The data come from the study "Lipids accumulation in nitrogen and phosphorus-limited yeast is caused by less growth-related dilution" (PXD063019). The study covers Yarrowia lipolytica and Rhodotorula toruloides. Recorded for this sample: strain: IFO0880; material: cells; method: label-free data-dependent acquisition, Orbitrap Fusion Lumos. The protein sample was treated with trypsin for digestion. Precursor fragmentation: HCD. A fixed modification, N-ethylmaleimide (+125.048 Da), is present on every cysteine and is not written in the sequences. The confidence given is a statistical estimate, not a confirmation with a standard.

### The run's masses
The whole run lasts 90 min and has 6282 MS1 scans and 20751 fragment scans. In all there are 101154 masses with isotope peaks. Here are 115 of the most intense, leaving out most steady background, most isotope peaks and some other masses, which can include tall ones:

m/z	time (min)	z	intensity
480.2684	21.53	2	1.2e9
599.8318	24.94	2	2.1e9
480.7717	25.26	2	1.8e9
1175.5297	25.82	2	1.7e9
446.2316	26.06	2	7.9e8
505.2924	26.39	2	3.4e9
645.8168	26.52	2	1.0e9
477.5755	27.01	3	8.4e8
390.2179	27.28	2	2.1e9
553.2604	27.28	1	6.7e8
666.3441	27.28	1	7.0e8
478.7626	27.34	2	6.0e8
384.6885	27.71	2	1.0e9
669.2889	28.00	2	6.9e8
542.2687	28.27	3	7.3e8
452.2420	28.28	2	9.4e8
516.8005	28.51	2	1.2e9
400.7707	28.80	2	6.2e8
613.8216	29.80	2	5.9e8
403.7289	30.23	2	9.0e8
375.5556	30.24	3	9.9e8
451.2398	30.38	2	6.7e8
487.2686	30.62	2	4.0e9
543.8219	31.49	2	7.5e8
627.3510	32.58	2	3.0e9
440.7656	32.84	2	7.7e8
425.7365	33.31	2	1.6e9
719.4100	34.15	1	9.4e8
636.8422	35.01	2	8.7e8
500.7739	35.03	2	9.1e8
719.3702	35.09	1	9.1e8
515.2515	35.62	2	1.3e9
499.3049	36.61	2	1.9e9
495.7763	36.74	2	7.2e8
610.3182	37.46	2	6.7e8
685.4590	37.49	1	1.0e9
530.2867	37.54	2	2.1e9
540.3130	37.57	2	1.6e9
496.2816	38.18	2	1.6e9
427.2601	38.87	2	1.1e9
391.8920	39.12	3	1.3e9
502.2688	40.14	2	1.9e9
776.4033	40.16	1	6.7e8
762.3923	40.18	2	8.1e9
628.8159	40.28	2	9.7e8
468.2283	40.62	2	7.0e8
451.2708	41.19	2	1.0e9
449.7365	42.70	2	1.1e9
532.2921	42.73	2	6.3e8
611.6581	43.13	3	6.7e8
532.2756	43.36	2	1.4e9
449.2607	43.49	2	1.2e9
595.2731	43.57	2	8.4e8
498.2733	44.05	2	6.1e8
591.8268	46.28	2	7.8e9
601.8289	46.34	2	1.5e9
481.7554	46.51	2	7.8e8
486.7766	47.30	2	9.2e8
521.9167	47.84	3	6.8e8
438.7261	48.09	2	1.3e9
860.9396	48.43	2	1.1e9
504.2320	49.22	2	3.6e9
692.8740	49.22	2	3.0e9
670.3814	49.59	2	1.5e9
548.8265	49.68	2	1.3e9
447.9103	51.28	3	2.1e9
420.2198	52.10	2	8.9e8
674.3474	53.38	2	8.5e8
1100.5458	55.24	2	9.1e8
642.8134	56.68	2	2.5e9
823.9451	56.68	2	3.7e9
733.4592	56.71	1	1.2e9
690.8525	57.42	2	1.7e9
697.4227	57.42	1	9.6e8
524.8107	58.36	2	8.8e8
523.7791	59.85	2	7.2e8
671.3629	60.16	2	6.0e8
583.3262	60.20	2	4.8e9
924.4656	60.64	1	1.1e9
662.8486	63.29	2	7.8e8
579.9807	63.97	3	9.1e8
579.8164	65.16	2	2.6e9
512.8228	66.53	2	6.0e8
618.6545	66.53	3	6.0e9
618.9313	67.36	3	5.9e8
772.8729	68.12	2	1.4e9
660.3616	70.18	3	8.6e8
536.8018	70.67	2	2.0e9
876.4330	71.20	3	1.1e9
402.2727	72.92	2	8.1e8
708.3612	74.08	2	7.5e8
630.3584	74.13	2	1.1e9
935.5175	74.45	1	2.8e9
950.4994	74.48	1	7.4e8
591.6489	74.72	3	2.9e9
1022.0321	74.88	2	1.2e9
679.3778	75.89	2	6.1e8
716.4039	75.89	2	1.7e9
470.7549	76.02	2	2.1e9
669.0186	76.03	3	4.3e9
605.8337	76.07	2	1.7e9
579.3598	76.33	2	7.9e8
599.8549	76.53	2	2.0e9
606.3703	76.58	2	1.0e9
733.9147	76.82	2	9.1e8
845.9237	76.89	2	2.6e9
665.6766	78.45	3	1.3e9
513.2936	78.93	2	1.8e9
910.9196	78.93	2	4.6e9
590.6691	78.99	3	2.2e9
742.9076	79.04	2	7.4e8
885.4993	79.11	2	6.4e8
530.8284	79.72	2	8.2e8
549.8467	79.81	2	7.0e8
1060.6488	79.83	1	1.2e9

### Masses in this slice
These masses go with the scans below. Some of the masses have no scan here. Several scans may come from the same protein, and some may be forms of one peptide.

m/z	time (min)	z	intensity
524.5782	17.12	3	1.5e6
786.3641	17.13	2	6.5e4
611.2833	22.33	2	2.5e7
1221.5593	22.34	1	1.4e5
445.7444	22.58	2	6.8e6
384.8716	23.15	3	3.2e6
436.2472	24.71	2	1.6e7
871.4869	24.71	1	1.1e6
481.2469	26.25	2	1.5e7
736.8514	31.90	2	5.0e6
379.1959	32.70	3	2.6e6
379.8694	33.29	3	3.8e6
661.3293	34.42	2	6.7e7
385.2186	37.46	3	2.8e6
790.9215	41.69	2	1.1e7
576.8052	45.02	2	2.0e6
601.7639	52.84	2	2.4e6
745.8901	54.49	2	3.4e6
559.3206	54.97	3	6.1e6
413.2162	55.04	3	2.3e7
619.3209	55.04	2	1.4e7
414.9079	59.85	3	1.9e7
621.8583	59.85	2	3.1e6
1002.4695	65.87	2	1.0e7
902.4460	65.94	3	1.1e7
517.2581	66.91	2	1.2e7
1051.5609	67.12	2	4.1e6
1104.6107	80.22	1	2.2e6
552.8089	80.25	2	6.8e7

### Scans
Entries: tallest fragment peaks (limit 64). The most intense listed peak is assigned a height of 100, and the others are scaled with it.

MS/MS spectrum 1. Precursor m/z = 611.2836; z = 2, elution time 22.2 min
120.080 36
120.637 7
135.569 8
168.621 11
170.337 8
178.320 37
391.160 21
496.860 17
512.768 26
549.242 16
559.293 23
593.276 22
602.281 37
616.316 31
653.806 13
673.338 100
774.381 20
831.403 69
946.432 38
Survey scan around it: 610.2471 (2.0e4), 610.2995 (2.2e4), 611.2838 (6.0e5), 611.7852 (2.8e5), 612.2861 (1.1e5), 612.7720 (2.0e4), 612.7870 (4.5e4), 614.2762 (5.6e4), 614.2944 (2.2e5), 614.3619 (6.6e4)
Leading candidate: AGFDGTGGGGAAGAR (0.90)
Source protein: Sorting nexin-4 (FGENESH: predicted gene_2.584, A0A0K3C777)
Peak assignments: y7 559.29; y8 +G 616.32; y9 +G 673.34; y10 +T 774.38; y11 +G 831.40; y12 +D 946.43; b4 391.16; precursor-H2O++ 602.28; F immonium 120.08

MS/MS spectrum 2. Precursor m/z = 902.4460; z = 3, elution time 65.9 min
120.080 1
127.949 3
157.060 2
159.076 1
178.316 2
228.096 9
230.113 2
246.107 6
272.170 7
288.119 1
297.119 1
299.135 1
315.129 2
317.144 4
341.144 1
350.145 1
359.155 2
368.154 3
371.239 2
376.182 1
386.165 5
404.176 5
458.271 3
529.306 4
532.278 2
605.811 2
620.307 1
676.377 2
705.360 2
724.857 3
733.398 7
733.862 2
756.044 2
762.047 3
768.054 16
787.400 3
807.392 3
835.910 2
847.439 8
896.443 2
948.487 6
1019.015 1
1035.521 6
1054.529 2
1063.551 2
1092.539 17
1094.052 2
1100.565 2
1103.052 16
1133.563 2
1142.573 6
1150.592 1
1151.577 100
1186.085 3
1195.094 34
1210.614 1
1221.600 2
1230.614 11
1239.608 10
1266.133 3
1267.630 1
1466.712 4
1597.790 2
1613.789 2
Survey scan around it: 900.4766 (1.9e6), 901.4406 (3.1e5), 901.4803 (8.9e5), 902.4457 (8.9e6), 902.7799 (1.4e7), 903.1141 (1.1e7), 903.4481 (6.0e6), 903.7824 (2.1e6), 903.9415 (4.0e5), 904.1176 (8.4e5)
Leading candidate: SSAASPPAARPDASSLFGSTNGFASVPR (0.99)
Source protein: BY PROTMAP: gi|342321297|gb|EGU13231.1| putative Transporter [Rhodotorula glutinis ATCC 204091] (FGENESH: predicted gene_9.355, A0A0K3CJN8)
Peak assignments: y2 +PR 272.17; y3 +V 371.24; y4 +S 458.27; y5 +A 529.31; y6 +F 676.38; y7 +G 733.40; y8 +N 847.44; y9 +T 948.49; y10 +S 1035.52; y11 +G 1092.54; y12 +F 1239.61; y12++ 620.31; y16 1597.79; y20++ 1019.02; y21++ +A 1054.53; y22++ +P 1103.05; y23++ +P 1151.58; y24++ +S 1195.09; y25++ +A 1230.61; b3 +SSA 246.11; b4 +A 317.14; b5 +S 404.18; b16 1466.71; b16++ 733.86; b17 +F 1613.79; b17++ 807.39; b18++ +G 835.91; y12-H2O 1221.60; y22-H2O++ 1094.05; y23-H2O++ 1142.57; y24-H2O++ 1186.09; b2-H2O 157.06; b3-H2O 228.10; b4-H2O 299.14; b5-H2O 386.17; b16-H2O++ 724.86; a5 376.18; internal SA 159.08; internal SAA 230.11; F immonium 120.08

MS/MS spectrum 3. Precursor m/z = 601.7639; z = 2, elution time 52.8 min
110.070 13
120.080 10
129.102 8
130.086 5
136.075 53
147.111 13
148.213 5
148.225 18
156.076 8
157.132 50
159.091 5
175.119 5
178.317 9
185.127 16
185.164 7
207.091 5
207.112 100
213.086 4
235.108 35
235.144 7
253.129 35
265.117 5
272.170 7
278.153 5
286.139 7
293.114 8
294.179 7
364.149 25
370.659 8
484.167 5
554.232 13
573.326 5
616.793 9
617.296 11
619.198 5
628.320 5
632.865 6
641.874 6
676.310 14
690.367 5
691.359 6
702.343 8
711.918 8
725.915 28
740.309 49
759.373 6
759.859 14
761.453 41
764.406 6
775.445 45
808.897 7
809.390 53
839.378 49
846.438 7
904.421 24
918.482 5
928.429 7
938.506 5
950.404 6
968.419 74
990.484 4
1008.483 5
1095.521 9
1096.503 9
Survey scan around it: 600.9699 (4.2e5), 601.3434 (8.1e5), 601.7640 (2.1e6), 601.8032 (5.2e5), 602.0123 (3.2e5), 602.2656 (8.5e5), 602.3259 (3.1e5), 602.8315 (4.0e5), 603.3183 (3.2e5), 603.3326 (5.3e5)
Leading candidate: AYEVWM(ox)EMK (0.95)
Source protein: Uncharacterized protein (FGENESH: predicted gene_17.113, A0A0K3CP54)
Peak assignments: y1 +K 147.11; y2 +M 278.15; y4 +M(ox)E 554.23; y5 +W 740.31; y5++ 370.66; y6 +V 839.38; y7 +E 968.42; b2 +AY 235.11; b3 +E 364.15; y1-H2O 129.10; y1-NH3 130.09; y5-CH4SO 676.31; y7-CH4SO 904.42; y7-H2O 950.40; a2 207.11; internal YE-CO 265.12; internal YE 293.11; Y immonium 136.08; W immonium 159.09

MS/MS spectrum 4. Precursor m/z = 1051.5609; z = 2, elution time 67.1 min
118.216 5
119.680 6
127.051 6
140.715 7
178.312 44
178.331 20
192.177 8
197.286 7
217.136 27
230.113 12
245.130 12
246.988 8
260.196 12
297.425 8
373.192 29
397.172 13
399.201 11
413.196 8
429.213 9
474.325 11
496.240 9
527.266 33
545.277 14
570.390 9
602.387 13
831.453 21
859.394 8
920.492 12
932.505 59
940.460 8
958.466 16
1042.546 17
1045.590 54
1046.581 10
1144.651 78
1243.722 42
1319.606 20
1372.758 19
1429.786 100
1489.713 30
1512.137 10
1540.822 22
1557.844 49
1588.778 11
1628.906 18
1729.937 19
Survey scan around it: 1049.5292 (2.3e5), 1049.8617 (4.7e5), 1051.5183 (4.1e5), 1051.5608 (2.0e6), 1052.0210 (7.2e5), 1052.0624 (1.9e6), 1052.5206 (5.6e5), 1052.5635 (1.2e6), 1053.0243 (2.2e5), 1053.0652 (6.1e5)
Leading candidate: MIQTAQGEVVITNDGATILK (0.99)
Source protein: T-complex protein 1 subunit delta (FGENESH: predicted gene_7.144, A0A0K3CG38)
Peak assignments: y2 +LK 260.20; y4 +TI 474.33; y6 +GA 602.39; y8 +ND 831.45; y9 +T 932.51; y10 +I 1045.59; y11 +V 1144.65; y12 +V 1243.72; y13 +E 1372.76; y14 +G 1429.79; y15 +Q 1557.84; y16 +A 1628.91; y17 +T 1729.94; b2 +MI 245.13; b3 +Q 373.19; b5 +TA 545.28; b8 +QGE 859.39; b9 +V 958.47; y15-NH3 1540.82; y18-H2O++ 920.49; b5-H2O 527.27; b9-H2O 940.46; a2 217.14; precursor-H2O++ 1042.55; internal QT 230.11

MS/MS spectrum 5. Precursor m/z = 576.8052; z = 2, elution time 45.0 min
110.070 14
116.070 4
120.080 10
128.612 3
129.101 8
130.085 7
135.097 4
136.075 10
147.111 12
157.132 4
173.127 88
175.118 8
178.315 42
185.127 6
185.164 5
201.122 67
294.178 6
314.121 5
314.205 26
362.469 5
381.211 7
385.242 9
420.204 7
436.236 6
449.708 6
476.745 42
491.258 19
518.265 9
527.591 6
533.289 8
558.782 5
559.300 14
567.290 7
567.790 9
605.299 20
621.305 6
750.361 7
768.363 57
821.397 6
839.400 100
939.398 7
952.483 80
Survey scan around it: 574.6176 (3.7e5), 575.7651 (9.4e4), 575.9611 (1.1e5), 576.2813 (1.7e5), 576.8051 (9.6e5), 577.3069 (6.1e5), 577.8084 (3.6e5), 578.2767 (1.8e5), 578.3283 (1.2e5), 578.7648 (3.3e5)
Leading candidate: SLLAYSHSFK (0.99)
Source protein: Sorting nexin-4 (FGENESH: predicted gene_2.584, A0A0K3C777)
Peak assignments: y1 +K 147.11; y2 +F 294.18; y3 +S 381.21; y4 +H 518.27; y5 +S 605.30; y6 +Y 768.36; y7 +A 839.40; y7++ 420.20; y8 +L 952.48; y8++ 476.75; y9++ +L 533.29; b2 +SL 201.12; b3 +L 314.21; b4 +A 385.24; y1-H2O 129.10; y1-NH3 130.09; y6-H2O 750.36; y7-H2O 821.40; a2 173.13; precursor-H2O++ 567.79; internal LA-CO 157.13; internal LA 185.13; H immonium 110.07; F immonium 120.08; Y immonium 136.08

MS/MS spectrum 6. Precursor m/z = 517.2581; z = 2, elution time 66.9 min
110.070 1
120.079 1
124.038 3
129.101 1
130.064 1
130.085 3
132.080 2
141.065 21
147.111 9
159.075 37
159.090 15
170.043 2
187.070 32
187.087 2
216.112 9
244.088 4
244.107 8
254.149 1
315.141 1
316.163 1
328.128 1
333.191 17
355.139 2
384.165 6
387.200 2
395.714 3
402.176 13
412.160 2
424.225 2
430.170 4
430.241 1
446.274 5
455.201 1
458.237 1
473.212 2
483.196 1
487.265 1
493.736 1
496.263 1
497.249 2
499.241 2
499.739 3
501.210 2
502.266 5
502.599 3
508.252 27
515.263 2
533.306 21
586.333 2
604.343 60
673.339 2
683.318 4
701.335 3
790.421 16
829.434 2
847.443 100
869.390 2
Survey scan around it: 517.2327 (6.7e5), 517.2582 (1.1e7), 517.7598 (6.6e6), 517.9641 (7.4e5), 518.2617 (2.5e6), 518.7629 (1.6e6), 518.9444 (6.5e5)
Leading candidate: GEGWASLWK (0.99)
Source protein: Mitochondrial carrier domain-containing protein (FGENESH: predicted gene_8.403, A0A0K3CJ60)
Peak assignments: y1 +K 147.11; y2 +W 333.19; y3 +L 446.27; y4 +S 533.31; y5 +A 604.34; y6 +W 790.42; y6++ 395.71; y7 +G 847.44; y7++ 424.23; b2 +GE 187.07; b4 +GW 430.17; b5 +A 501.21; y1-H2O 129.10; y1-NH3 130.09; y2-NH3 316.16; y5-H2O 586.33; y6-NH3++ 387.20; y7-H2O 829.43; b4-H2O 412.16; b5-H2O 483.20; b7-H2O 683.32; b8-H2O 869.39; a2 159.08; a4 402.18; a5 473.21; precursor-H2O++ 508.25; internal GW-CO 216.11; internal GW 244.11; internal GWA 315.14; internal WASL 458.24; W immonium 159.09

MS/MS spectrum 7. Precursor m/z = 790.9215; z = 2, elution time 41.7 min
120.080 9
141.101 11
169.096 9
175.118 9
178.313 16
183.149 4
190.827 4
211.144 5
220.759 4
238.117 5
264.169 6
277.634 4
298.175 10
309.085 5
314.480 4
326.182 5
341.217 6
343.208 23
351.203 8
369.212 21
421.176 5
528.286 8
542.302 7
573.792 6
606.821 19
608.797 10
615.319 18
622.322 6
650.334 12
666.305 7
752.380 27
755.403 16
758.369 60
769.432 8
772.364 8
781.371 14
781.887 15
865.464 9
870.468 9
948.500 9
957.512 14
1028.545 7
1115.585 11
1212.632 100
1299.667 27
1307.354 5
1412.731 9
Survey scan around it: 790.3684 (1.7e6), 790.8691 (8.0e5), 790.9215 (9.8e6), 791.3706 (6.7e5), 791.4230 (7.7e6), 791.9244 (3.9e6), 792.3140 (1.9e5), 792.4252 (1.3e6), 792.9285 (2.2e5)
Leading candidate: APLSPSASTNIAQPAR (0.99)
Source protein: Thyroid receptor-interacting protein 13 (FGENESH: predicted gene_6.277, A0A0K3CCK8)
Peak assignments: y1 +R 175.12; y3 +PA 343.21; y5 +AQ 542.30; y7 +NI 769.43; y8 +T 870.47; y9 +S 957.51; y10 +A 1028.55; y11 +S 1115.59; y12 +P 1212.63; y12++ 606.82; y13 +S 1299.67; y13++ 650.33; y14 +L 1412.73; y15++ +P 755.40; b2 +AP 169.10; b4 +LS 369.21; y3-NH3 326.18; b3-H2O 264.17; b4-H2O 351.20; a2 141.10; a4 341.22; internal PL-CO 183.15; internal PL 211.14; internal PLS 298.18

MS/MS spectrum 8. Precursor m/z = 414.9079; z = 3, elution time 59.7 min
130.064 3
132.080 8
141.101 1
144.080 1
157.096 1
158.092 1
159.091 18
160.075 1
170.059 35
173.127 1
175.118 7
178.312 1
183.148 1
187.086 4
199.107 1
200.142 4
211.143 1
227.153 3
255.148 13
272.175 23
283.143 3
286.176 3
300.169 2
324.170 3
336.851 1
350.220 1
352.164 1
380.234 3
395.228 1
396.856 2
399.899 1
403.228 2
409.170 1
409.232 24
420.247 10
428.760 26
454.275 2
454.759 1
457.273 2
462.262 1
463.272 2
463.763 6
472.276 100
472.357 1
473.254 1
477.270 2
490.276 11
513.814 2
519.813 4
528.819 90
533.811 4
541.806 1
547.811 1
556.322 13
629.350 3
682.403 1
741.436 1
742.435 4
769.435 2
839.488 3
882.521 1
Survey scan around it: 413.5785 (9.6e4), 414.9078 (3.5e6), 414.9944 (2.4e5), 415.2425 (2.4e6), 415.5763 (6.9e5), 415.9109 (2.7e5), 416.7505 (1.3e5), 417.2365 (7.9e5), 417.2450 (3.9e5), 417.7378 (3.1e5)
Leading candidate: WISPLRPAFR (0.99)
Source protein: Protein PET100 (AAT19DRAFT_15643, A0A2T0A839)
Peak assignments: y1 +R 175.12; y4 +PAF 490.28; y6++ +LR 380.23; y7++ +P 428.76; y7+++ 286.18; y8++ +S 472.28; y9++ +I 528.82; b2 +WI 300.17; y1-NH3 158.09; y4-NH3 473.25; y5-NH3 629.35; y6-NH3 742.44; y7-NH3 839.49; y7-NH3++ 420.25; y8-H2O++ 463.27; y8-NH3++ 463.76; y9-H2O++ 519.81; a2 272.18; precursor-NH3+++ 409.23; internal PL-CO 183.15; internal PL 211.14; internal SPLR 454.28; internal PLRPAF 682.40; W immonium 159.09

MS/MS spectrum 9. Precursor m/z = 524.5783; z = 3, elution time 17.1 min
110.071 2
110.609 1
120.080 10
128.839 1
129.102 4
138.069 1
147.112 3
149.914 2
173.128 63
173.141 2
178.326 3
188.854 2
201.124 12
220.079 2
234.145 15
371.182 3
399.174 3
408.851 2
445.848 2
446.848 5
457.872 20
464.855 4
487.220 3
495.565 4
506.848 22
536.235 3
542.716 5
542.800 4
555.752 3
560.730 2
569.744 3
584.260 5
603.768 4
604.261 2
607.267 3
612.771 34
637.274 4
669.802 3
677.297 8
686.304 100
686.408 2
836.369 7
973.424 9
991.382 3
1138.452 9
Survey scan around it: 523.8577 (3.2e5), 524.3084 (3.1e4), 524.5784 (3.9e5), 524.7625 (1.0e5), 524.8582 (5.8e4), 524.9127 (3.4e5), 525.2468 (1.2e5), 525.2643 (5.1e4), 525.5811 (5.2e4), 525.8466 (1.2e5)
Leading candidate: SLFGGHHAQSSNDSK (0.99)
Source protein: BY PROTMAP: gi|342321297|gb|EGU13231.1| putative Transporter [Rhodotorula glutinis ATCC 204091] (FGENESH: predicted gene_9.355, A0A0K3CJN8)
Peak assignments: y1 +K 147.11; y2 +S 234.15; y6 637.27; y8 +AQ 836.37; y9 +H 973.42; y9++ 487.22; y10++ +H 555.75; y11++ +G 584.26; y12++ +G 612.77; y12+++ 408.85; y13++ +F 686.30; y13+++ 457.87; y14+++ +L 495.57; b2 +SL 201.12; b13++ 669.80; y1-H2O 129.10; y12-NH3++ 604.26; y13-H2O++ 677.30; b12-NH3++ 603.77; a2 173.13; internal FGGH 399.17; H immonium 110.07; F immonium 120.08

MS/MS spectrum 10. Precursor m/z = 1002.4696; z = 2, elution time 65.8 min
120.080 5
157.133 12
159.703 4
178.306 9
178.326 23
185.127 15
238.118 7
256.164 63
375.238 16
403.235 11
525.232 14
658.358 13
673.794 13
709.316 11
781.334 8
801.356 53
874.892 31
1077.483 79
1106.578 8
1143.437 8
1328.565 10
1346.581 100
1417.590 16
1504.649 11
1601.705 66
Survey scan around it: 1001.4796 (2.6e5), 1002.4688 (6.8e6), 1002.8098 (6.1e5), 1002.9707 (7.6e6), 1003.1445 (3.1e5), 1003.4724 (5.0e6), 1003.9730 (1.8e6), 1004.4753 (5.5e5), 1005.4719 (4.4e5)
Leading candidate: AIAFPSAPGDPQAFEEGDGK (0.90)
Source protein: Uncharacterized protein (FGENESH: predicted gene_17.113, A0A0K3CP54)
Peak assignments: y7 781.33; y10 +PQA 1077.48; y13 +PGD 1346.58; y13++ 673.79; y14++ +A 709.32; y15 +S 1504.65; y16 +P 1601.71; y16++ 801.36; y17++ +F 874.89; b2 +AI 185.13; b3 +A 256.16; b4 +F 403.24; b7 +PSA 658.36; y13-H2O 1328.57; a2 157.13; a4 375.24; internal PSAPGD 525.23; F immonium 120.08

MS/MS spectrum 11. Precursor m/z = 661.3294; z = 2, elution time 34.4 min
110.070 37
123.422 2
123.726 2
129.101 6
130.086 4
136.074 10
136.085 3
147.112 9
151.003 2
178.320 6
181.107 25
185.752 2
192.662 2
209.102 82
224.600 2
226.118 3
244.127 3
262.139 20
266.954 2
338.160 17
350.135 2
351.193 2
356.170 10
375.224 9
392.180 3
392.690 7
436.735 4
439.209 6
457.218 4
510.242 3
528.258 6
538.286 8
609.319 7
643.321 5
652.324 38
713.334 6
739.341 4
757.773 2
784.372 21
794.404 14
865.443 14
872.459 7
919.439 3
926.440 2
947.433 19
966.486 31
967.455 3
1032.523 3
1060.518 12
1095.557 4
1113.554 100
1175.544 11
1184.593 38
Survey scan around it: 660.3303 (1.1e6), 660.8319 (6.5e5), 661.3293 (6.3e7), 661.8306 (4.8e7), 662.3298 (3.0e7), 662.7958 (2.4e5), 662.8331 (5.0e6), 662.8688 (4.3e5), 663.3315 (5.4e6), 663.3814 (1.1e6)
Leading candidate: HAFTAGQAYLDK (0.50); else HAFTAGQAYIDK (0.50)
I/L variants: identical fragment masses.
Source protein: RHTO0S01e04236g1_1 (RHTO0S_01e04236g, A0A061ALP0)
Peak assignments for the first candidate: y1 +K 147.11; y2 +D 262.14; y3 +L 375.22; y4 +Y 538.29; y5 +A 609.32; y7 +GQ 794.40; y8 +A 865.44; y9 +T 966.49; y10 +F 1113.55; y11 +A 1184.59; b2 +HA 209.10; b3 +F 356.17; b4 +T 457.22; b5 +A 528.26; b7 +GQ 713.33; b8 +A 784.37; b8++ 392.69; b9 +Y 947.43; b10 +L 1060.52; b11 +D 1175.54; y1-H2O 129.10; y1-NH3 130.09; y2-H2O 244.13; b3-H2O 338.16; b4-H2O 439.21; b5-H2O 510.24; a2 181.11; a9 919.44; a10 1032.52; precursor-H2O++ 652.32; internal YLD 392.18; H immonium 110.07; Y immonium 136.07

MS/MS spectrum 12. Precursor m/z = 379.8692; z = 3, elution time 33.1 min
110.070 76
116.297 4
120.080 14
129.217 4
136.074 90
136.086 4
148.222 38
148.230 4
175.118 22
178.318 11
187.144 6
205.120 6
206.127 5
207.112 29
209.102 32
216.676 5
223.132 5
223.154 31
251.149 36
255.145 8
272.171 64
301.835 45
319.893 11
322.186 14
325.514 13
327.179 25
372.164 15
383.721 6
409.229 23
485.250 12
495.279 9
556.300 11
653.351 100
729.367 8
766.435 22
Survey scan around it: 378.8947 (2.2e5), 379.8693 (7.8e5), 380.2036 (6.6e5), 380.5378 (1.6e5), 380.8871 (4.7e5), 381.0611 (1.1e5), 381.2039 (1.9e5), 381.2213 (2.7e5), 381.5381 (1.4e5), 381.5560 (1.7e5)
Leading candidate: YAHLPFHPR (0.99)
Source protein: Uncharacterized protein (FGENESH: predicted gene_9.258, A0A0K3CPD6)
Peak assignments: y1 +R 175.12; y2 +P 272.17; y3 +H 409.23; y3++ 205.12; y4 +F 556.30; y5 +P 653.35; y5++ 327.18; y6 +L 766.44; y6++ 383.72; y7+++ +H 301.84; y8+++ +A 325.51; b3 +YAH 372.16; b4 +L 485.25; b6 +PF 729.37; y2-NH3 255.15; a2 207.11; internal AH 209.10; internal HL-CO 223.15; internal HL 251.15; internal AHL 322.19; H immonium 110.07; F immonium 120.08; Y immonium 136.07

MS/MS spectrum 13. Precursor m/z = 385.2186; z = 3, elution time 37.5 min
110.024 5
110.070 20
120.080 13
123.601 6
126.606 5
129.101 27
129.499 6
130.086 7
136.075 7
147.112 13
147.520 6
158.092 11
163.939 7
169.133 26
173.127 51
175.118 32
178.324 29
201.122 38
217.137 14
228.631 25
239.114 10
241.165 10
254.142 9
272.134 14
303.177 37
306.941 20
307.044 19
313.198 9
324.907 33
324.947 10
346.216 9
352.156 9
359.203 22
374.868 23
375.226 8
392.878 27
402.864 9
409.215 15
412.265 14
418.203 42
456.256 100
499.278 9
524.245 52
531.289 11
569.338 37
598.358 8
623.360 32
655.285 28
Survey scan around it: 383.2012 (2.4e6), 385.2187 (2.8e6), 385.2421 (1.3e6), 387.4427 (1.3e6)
Leading candidate: GVRVPNIDGAR (0.98)
Source protein: Proteophosphoglycan 5 (FGENESH: predicted gene_3.574, A0A0K3CCB3)
Peak assignments: y1 +R 175.12; y3 +GA 303.18; y4 +D 418.20; y5 +I 531.29; y9++ 499.28; b3 +GVR 313.20; b4 +V 412.27; b6 +PN 623.36; y1-NH3 158.09; a2 129.10

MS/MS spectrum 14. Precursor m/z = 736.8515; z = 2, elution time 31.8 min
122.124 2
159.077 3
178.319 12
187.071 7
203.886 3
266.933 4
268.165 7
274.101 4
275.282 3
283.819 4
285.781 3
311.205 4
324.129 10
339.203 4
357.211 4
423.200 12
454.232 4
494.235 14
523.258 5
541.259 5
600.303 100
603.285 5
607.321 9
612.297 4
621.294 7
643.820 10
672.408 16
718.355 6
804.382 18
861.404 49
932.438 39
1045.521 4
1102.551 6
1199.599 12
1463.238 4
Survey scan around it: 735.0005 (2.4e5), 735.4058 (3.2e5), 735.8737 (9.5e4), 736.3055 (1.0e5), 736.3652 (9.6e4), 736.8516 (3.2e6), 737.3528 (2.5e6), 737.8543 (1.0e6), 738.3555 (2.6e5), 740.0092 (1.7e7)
Leading candidate: DASPGLAGPSTGTEGR (0.90)
Source protein: Sorting nexin-4 (FGENESH: predicted gene_2.584, A0A0K3C777)
Peak assignments: y8 804.38; y9 +G 861.40; y10 +A 932.44; y11 +L 1045.52; y11++ 523.26; y12 +G 1102.55; y13 +P 1199.60; y13++ 600.30; y14++ +S 643.82; b2 +DA 187.07; b3 +S 274.10; b6 +PGL 541.26; b7 +A 612.30; a2 159.08; internal PGL 268.17; internal PGLA 339.20

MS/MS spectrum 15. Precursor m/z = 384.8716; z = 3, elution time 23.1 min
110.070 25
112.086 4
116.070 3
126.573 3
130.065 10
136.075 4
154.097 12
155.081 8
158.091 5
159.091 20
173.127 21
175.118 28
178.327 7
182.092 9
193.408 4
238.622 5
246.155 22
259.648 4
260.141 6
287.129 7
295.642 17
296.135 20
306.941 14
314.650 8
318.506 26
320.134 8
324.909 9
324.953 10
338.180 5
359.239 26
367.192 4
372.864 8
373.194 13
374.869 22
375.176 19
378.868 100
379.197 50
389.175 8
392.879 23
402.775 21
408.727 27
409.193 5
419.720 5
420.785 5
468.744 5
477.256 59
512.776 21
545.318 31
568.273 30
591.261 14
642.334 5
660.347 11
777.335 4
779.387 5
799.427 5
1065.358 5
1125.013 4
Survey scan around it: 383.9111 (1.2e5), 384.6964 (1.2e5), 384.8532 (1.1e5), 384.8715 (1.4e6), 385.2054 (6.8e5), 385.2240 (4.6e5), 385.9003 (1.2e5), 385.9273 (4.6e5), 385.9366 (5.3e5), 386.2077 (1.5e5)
Leading candidate: QAHRDWLAR (0.99)
Source protein: Uncharacterized protein (FGENESH: predicted gene_17.113, A0A0K3CP54)
Peak assignments: y1 +R 175.12; y2 +A 246.16; y3 +L 359.24; y4 +W 545.32; y5 +D 660.35; y6++ +R 408.73; y7++ +H 477.26; y7+++ 318.51; y8++ +A 512.78; y1-NH3 158.09; y5-H2O 642.33; y6-NH3 799.43; y7-NH3++ 468.74; b2-H2O 182.09; b3-NH3 320.13; b4-NH3++ 238.62; b5-NH3 591.26; b5-H2O++ 295.64; b5-NH3++ 296.14; b6-NH3 777.34; b6-NH3++ 389.18; precursor-H2O+++ 378.87; precursor-NH3+++ 379.20; internal HRD 409.19; H immonium 110.07; R-NH3 immonium 112.09; W immonium 159.09

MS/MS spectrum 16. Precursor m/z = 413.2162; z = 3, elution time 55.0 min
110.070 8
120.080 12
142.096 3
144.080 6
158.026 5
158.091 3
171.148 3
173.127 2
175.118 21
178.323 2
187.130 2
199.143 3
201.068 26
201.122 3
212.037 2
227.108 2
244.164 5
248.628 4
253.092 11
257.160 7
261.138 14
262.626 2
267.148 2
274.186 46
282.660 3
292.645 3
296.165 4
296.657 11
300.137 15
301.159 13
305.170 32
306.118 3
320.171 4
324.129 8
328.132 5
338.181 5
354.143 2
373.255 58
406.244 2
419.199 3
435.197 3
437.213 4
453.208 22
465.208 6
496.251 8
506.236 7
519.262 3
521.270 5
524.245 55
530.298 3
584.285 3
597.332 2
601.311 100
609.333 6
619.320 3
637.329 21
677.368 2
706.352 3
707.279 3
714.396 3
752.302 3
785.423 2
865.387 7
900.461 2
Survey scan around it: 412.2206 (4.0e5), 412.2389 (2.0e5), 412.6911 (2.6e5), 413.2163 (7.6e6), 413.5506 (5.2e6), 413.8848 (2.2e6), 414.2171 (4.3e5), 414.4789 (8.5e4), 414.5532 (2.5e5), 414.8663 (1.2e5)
Leading candidate: SLHDALCVVR (0.99)
Source protein: T-complex protein 1 subunit delta (FGENESH: predicted gene_7.144, A0A0K3CG38)
Peak assignments: y1 +R 175.12; y2 +V 274.19; y3 +V 373.26; y3++ 187.13; y4 +C 601.31; y4++ 301.16; y5 +L 714.40; y7 +DA 900.46; y8++ +H 519.26; b2 +SL 201.12; b3 +H 338.18; b4 +D 453.21; b4++ 227.11; b5 +A 524.25; b5++ 262.63; b6 +L 637.33; b7 +C 865.39; y1-NH3 158.09; y2-NH3 257.16; y4-NH3 584.29; y4-NH3++ 292.65; b3-H2O 320.17; b4-H2O 435.20; b5-H2O 506.24; b6-H2O 619.32; a2 173.13; a5 496.25; a6 609.33; internal VV-CO 171.15; internal VV 199.14; internal HD 253.09; internal CV-CO 300.14; internal HDA 324.13; internal CV 328.13; internal LHDA 437.21; H immonium 110.07

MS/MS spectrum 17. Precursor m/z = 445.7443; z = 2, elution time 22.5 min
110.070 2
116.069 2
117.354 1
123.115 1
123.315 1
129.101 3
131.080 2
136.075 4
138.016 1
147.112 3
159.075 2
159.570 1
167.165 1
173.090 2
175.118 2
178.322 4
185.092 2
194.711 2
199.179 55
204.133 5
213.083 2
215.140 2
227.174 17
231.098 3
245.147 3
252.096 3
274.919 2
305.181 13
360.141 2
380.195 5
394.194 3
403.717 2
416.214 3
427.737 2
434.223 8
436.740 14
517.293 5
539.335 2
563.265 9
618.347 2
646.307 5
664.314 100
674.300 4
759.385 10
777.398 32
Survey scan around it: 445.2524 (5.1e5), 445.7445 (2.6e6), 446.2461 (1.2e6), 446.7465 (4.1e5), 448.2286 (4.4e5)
Leading candidate: ILTEETGK (0.99)
Source protein: Mitochondrial carrier domain-containing protein (FGENESH: predicted gene_8.403, A0A0K3CJ60)
Peak assignments: y1 +K 147.11; y2 +G 204.13; y3 +T 305.18; y4 +E 434.22; y5 +E 563.27; y6 +T 664.31; y7 +L 777.40; b2 +IL 227.17; y1-H2O 129.10; y4-H2O 416.21; y6-H2O 646.31; y7-H2O 759.39; y7-H2O++ 380.20; a2 199.18; precursor-H2O++ 436.74; internal TG-CO 131.08; internal TG 159.08; internal LT 215.14; internal TE 231.10; internal TEE 360.14

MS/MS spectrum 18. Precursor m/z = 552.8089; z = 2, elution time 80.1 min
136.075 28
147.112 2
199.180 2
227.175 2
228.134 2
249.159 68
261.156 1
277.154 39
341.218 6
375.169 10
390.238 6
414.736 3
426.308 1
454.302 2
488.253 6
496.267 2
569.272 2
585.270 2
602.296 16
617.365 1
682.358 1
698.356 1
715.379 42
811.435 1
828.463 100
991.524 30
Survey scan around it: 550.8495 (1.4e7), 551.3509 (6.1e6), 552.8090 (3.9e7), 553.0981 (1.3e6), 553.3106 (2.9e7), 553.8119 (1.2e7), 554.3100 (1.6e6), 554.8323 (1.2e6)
Leading candidate: LYILNLCK (0.99)
Source protein: T-complex protein 1 subunit delta (FGENESH: predicted gene_7.144, A0A0K3CG38)
Peak assignments: y1 +K 147.11; y2 +C 375.17; y3 +L 488.25; y4 +N 602.30; y5 +L 715.38; y6 +I 828.46; y6++ 414.74; y7 +Y 991.52; y7++ 496.27; b2 +LY 277.15; b3 +I 390.24; b5 +LN 617.37; y4-NH3 585.27; y5-NH3 698.36; y6-NH3 811.44; a2 249.16; internal IL-CO 199.18; internal IL 227.18; internal LN 228.13; internal ILN 341.22; internal ILNL 454.30; internal LNLC 569.27; Y immonium 136.08

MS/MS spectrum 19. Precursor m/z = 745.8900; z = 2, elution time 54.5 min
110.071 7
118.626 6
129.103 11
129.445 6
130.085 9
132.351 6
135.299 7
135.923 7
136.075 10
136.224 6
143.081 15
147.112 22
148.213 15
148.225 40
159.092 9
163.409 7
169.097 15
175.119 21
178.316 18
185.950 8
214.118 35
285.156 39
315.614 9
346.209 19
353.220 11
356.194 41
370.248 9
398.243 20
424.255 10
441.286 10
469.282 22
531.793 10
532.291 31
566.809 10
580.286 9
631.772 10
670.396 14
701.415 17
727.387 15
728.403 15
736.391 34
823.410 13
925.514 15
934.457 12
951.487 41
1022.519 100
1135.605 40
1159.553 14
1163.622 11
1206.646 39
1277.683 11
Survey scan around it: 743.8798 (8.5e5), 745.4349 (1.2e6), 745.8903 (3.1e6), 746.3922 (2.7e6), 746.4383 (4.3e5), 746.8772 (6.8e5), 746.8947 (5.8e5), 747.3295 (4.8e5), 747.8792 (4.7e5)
Leading candidate: AAAAALAQQYWAQK (0.99)
Source protein: Proteophosphoglycan 5 (FGENESH: predicted gene_3.574, A0A0K3CCB3)
Peak assignments: y1 +K 147.11; y3 +AQ 346.21; y4 +W 532.29; y6 +QY 823.41; y7 +Q 951.49; y8 +A 1022.52; y9 +L 1135.61; y10 +A 1206.65; y11 +A 1277.68; b2 +AA 143.08; b3 +A 214.12; b4 +A 285.16; b5 +A 356.19; b6 +L 469.28; y1-H2O 129.10; y1-NH3 130.09; y7-NH3 934.46; a6 441.29; Y immonium 136.08; W immonium 159.09

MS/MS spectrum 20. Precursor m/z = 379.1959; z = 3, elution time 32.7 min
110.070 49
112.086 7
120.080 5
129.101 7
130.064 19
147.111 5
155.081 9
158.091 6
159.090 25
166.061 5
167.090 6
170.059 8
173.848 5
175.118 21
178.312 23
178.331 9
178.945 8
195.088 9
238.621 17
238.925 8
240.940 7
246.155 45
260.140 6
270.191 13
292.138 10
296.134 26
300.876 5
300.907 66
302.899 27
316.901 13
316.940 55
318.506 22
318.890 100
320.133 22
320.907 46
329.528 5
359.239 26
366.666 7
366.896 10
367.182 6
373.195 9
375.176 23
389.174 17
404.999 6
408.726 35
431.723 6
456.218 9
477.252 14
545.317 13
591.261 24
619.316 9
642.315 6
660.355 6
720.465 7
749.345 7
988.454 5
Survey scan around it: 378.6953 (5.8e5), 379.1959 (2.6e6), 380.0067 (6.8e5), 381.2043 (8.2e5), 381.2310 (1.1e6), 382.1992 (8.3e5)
Against scan 15, this peptide measures about 17.03 Da lighter. The peaks in common include that scan's y1, y2, y3, y4, y6++, y7++ and y7+++.
Leading candidate: (pyro)-QAHRDWLAR (0.99)
Source protein: Uncharacterized protein (FGENESH: predicted gene_17.113, A0A0K3CP54)
Peak assignments: y1 +R 175.12; y2 +A 246.16; y3 +L 359.24; y4 +W 545.32; y6++ +RD 408.73; y7++ +H 477.25; y7+++ 318.51; b3 +(pyro)-QAH 320.13; b4++ +R 238.62; b5 +D 591.26; b5++ 296.13; b6++ +W 389.17; y1-NH3 158.09; a2 155.08; a3 292.14; precursor-H2O+++ 373.20; H immonium 110.07; R-NH3 immonium 112.09; W immonium 159.09

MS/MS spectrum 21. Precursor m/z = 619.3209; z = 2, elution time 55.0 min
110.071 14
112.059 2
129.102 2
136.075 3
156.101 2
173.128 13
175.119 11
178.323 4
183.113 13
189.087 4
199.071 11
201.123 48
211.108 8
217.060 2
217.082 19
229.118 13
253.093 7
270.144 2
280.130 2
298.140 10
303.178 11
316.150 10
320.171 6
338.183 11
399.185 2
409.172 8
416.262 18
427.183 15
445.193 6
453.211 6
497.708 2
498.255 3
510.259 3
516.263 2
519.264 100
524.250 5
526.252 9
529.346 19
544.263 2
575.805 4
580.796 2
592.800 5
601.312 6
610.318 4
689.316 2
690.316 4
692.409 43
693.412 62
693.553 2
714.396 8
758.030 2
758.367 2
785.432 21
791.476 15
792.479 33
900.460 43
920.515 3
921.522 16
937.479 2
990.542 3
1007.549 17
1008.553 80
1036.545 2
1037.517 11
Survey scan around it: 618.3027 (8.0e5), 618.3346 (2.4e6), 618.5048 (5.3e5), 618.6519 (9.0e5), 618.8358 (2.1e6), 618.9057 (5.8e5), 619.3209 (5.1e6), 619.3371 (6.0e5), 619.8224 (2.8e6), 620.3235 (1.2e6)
Same neutral mass as scan 16, at another charge and at about the same time. Recurring here: that scan's b3, b4, b5, y1, y4, y5, y7 and y8++.
Leading candidate: SLHDALCVVR (0.99)
Source protein: T-complex protein 1 subunit delta (FGENESH: predicted gene_7.144, A0A0K3CG38)
Peak assignments: y1 +R 175.12; y4 +CVV 601.31; y5 +L 714.40; y6 +A 785.43; y7 +D 900.46; y8 +H 1037.52; y8++ 519.26; y9++ +L 575.81; b2 +SL 201.12; b3 +H 338.18; b4 +D 453.21; b5 +A 524.25; y8-H2O++ 510.26; b2-H2O 183.11; b3-H2O 320.17; a2 173.13; precursor-H2O++ 610.32; internal HD 253.09; H immonium 110.07
Likely also present: EVSEVYILQR/2 at m/z 618.33, with b2 229.12; y2 303.18; b3 316.15; y3 416.26; b4 445.19; y4 529.35; b5 544.26; y5 692.41; y6 791.48; y7 920.52; y8 1007.55

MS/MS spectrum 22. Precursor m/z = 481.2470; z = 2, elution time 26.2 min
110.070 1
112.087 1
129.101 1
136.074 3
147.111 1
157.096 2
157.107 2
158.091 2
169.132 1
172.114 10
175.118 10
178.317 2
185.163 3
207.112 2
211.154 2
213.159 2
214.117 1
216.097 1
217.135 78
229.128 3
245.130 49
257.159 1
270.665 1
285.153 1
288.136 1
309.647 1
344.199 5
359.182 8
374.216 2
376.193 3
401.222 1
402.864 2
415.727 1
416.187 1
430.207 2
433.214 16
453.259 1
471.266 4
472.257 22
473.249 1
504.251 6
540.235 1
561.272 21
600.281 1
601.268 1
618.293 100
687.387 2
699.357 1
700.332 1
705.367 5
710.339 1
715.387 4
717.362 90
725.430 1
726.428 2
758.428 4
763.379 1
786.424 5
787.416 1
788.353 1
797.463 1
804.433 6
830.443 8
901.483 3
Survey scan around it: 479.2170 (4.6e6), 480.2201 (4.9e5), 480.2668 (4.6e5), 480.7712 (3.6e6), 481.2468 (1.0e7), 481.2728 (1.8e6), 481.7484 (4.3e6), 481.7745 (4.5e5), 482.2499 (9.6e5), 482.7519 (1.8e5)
Leading candidate: MLVGGAGGSGR (0.99)
Source protein: BY PROTMAP: gi|342321297|gb|EGU13231.1| putative Transporter [Rhodotorula glutinis ATCC 204091] (FGENESH: predicted gene_9.355, A0A0K3CJN8)
Peak assignments: y1 +R 175.12; y4 +GSG 376.19; y5 +G 433.21; y6 +A 504.25; y7 +G 561.27; y8 +G 618.29; y8++ 309.65; y9 +V 717.36; y9++ 359.18; y10 +L 830.44; y10++ 415.73; b2 +ML 245.13; b3 +V 344.20; b4 +G 401.22; y1-H2O 157.11; y1-NH3 158.09; y5-NH3 416.19; y8-H2O 600.28; y8-NH3 601.27; y9-H2O 699.36; y9-NH3 700.33; a2 217.14; internal VG-CO 129.10; internal VG 157.10; internal LV-CO 185.16; internal LV 213.16; internal VGG 214.12; internal VGGA 285.15; R-NH3 immonium 112.09

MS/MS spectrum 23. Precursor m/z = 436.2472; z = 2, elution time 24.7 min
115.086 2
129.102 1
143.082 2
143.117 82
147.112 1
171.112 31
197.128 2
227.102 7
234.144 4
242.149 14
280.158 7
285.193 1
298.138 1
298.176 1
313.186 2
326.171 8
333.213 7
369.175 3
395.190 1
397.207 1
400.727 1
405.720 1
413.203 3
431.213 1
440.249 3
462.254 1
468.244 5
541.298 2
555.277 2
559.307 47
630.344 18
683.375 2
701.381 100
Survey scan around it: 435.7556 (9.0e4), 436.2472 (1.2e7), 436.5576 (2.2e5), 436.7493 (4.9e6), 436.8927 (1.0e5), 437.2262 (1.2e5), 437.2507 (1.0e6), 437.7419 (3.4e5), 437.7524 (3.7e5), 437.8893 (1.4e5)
Leading candidate: AVAAPEVSK (0.99)
Source protein: Uncharacterized protein (FGENESH: predicted gene_9.258, A0A0K3CPD6)
Peak assignments: y1 +K 147.11; y2 +S 234.14; y3 +V 333.21; y4 +E 462.25; y5 +P 559.31; y5++ 280.16; y6 +A 630.34; y7 +A 701.38; y8++ +V 400.73; b2 +AV 171.11; b3 +A 242.15; b4 +A 313.19; y1-H2O 129.10; y5-H2O 541.30; y7-H2O 683.38; a2 143.12; a4 285.19; internal AA-CO 115.09; internal AA 143.08; internal PE 227.10; internal APE 298.14; internal PEV 326.17; internal AAPE 369.18; internal APEV 397.21; internal PEVS 413.20

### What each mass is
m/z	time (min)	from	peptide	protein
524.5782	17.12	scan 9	SLFGGHHAQSSNDSK	BY PROTMAP: gi|342321297|gb|EGU13231.1| putative Transporter [Rhodotorula glutinis ATCC 204091] (A0A0K3CJN8)
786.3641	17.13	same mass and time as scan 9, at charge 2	SLFGGHHAQSSNDSK	BY PROTMAP: gi|342321297|gb|EGU13231.1| putative Transporter [Rhodotorula glutinis ATCC 204091] (A0A0K3CJN8)
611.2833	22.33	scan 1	AGFDGTGGGGAAGAR	Sorting nexin-4 (A0A0K3C777)
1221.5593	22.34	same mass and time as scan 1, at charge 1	AGFDGTGGGGAAGAR	Sorting nexin-4 (A0A0K3C777)
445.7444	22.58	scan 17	ILTEETGK	Mitochondrial carrier domain-containing protein (A0A0K3CJ60)
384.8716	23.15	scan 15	QAHRDWLAR	Uncharacterized protein (A0A0K3CP54)
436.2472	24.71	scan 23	AVAAPEVSK	Uncharacterized protein (A0A0K3CPD6)
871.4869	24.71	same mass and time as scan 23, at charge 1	AVAAPEVSK	Uncharacterized protein (A0A0K3CPD6)
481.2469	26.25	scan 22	MLVGGAGGSGR	BY PROTMAP: gi|342321297|gb|EGU13231.1| putative Transporter [Rhodotorula glutinis ATCC 204091] (A0A0K3CJN8)
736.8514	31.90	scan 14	DASPGLAGPSTGTEGR	Sorting nexin-4 (A0A0K3C777)
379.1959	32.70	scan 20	(pyro)-QAHRDWLAR	Uncharacterized protein (A0A0K3CP54)
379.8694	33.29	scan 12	YAHLPFHPR	Uncharacterized protein (A0A0K3CPD6)
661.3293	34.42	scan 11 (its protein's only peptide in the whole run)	HAFTAGQAYLDK (I or L uncertain)	RHTO0S01e04236g1_1 (A0A061ALP0) (rests on one peptide)
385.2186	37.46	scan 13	GVRVPNIDGAR	Proteophosphoglycan 5 (A0A0K3CCB3)
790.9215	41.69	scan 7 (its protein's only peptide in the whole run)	APLSPSASTNIAQPAR	Thyroid receptor-interacting protein 13 (A0A0K3CCK8) (rests on one peptide)
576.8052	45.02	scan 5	SLLAYSHSFK	Sorting nexin-4 (A0A0K3C777)
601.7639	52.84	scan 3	AYEVWM(ox)EMK	Uncharacterized protein (A0A0K3CP54)
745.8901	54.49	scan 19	AAAAALAQQYWAQK	Proteophosphoglycan 5 (A0A0K3CCB3)
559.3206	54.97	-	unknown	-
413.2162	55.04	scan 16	SLHDALCVVR	T-complex protein 1 subunit delta (A0A0K3CG38)
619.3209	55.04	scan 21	SLHDALCVVR	T-complex protein 1 subunit delta (A0A0K3CG38)
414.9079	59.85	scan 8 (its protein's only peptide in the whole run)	WISPLRPAFR	Protein PET100 (A0A2T0A839) (rests on one peptide)
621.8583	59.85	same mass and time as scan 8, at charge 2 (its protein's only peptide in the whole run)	WISPLRPAFR	Protein PET100 (A0A2T0A839) (rests on one peptide)
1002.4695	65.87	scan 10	AIAFPSAPGDPQAFEEGDGK	Uncharacterized protein (A0A0K3CP54)
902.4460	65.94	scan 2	SSAASPPAARPDASSLFGSTNGFASVPR	BY PROTMAP: gi|342321297|gb|EGU13231.1| putative Transporter [Rhodotorula glutinis ATCC 204091] (A0A0K3CJN8)
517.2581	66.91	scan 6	GEGWASLWK	Mitochondrial carrier domain-containing protein (A0A0K3CJ60)
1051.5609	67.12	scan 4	MIQTAQGEVVITNDGATILK	T-complex protein 1 subunit delta (A0A0K3CG38)
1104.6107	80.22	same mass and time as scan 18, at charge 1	LYILNLCK	T-complex protein 1 subunit delta (A0A0K3CG38)
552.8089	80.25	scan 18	LYILNLCK	T-complex protein 1 subunit delta (A0A0K3CG38)

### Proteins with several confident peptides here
- Scans 1, 5 and 14: 3 peptides of Sorting nexin-4 (FGENESH: predicted gene_2.584, A0A0K3C777). These scans cover residues 51-81 and 337-346 of its 489 residues.
- Scans 2, 9 and 22: 3 peptides of BY PROTMAP: gi|342321297|gb|EGU13231.1| putative Transporter [Rhodotorula glutinis ATCC 204091] (FGENESH: predicted gene_9.355, A0A0K3CJN8). These scans cover residues 300-310, 1312-1326 and 1333-1360 of its 2200 residues.
- Scans 3, 10, 15 and 20: 3 peptides of Uncharacterized protein (FGENESH: predicted gene_17.113, A0A0K3CP54). These scans cover residues 70-78, 223-231 and 757-776 of its 991 residues.
- Scans 4, 16, 18 and 21: 3 peptides of T-complex protein 1 subunit delta (FGENESH: predicted gene_7.144, A0A0K3CG38). These scans cover residues 59-78, 281-288 and 404-413 of its 539 residues.
- Scans 6 and 17: 2 peptides of Mitochondrial carrier domain-containing protein (FGENESH: predicted gene_8.403, A0A0K3CJ60). These scans cover residues 208-216 and 429-436 of its 512 residues.
- Scans 12 and 23: 2 peptides of Uncharacterized protein (FGENESH: predicted gene_9.258, A0A0K3CPD6). These scans cover residues 189-197 and 497-505 of its 931 residues.
- Scans 13 and 19: 2 peptides of Proteophosphoglycan 5 (FGENESH: predicted gene_3.574, A0A0K3CCB3). These scans cover residues 75-88 and 201-211 of its 845 residues.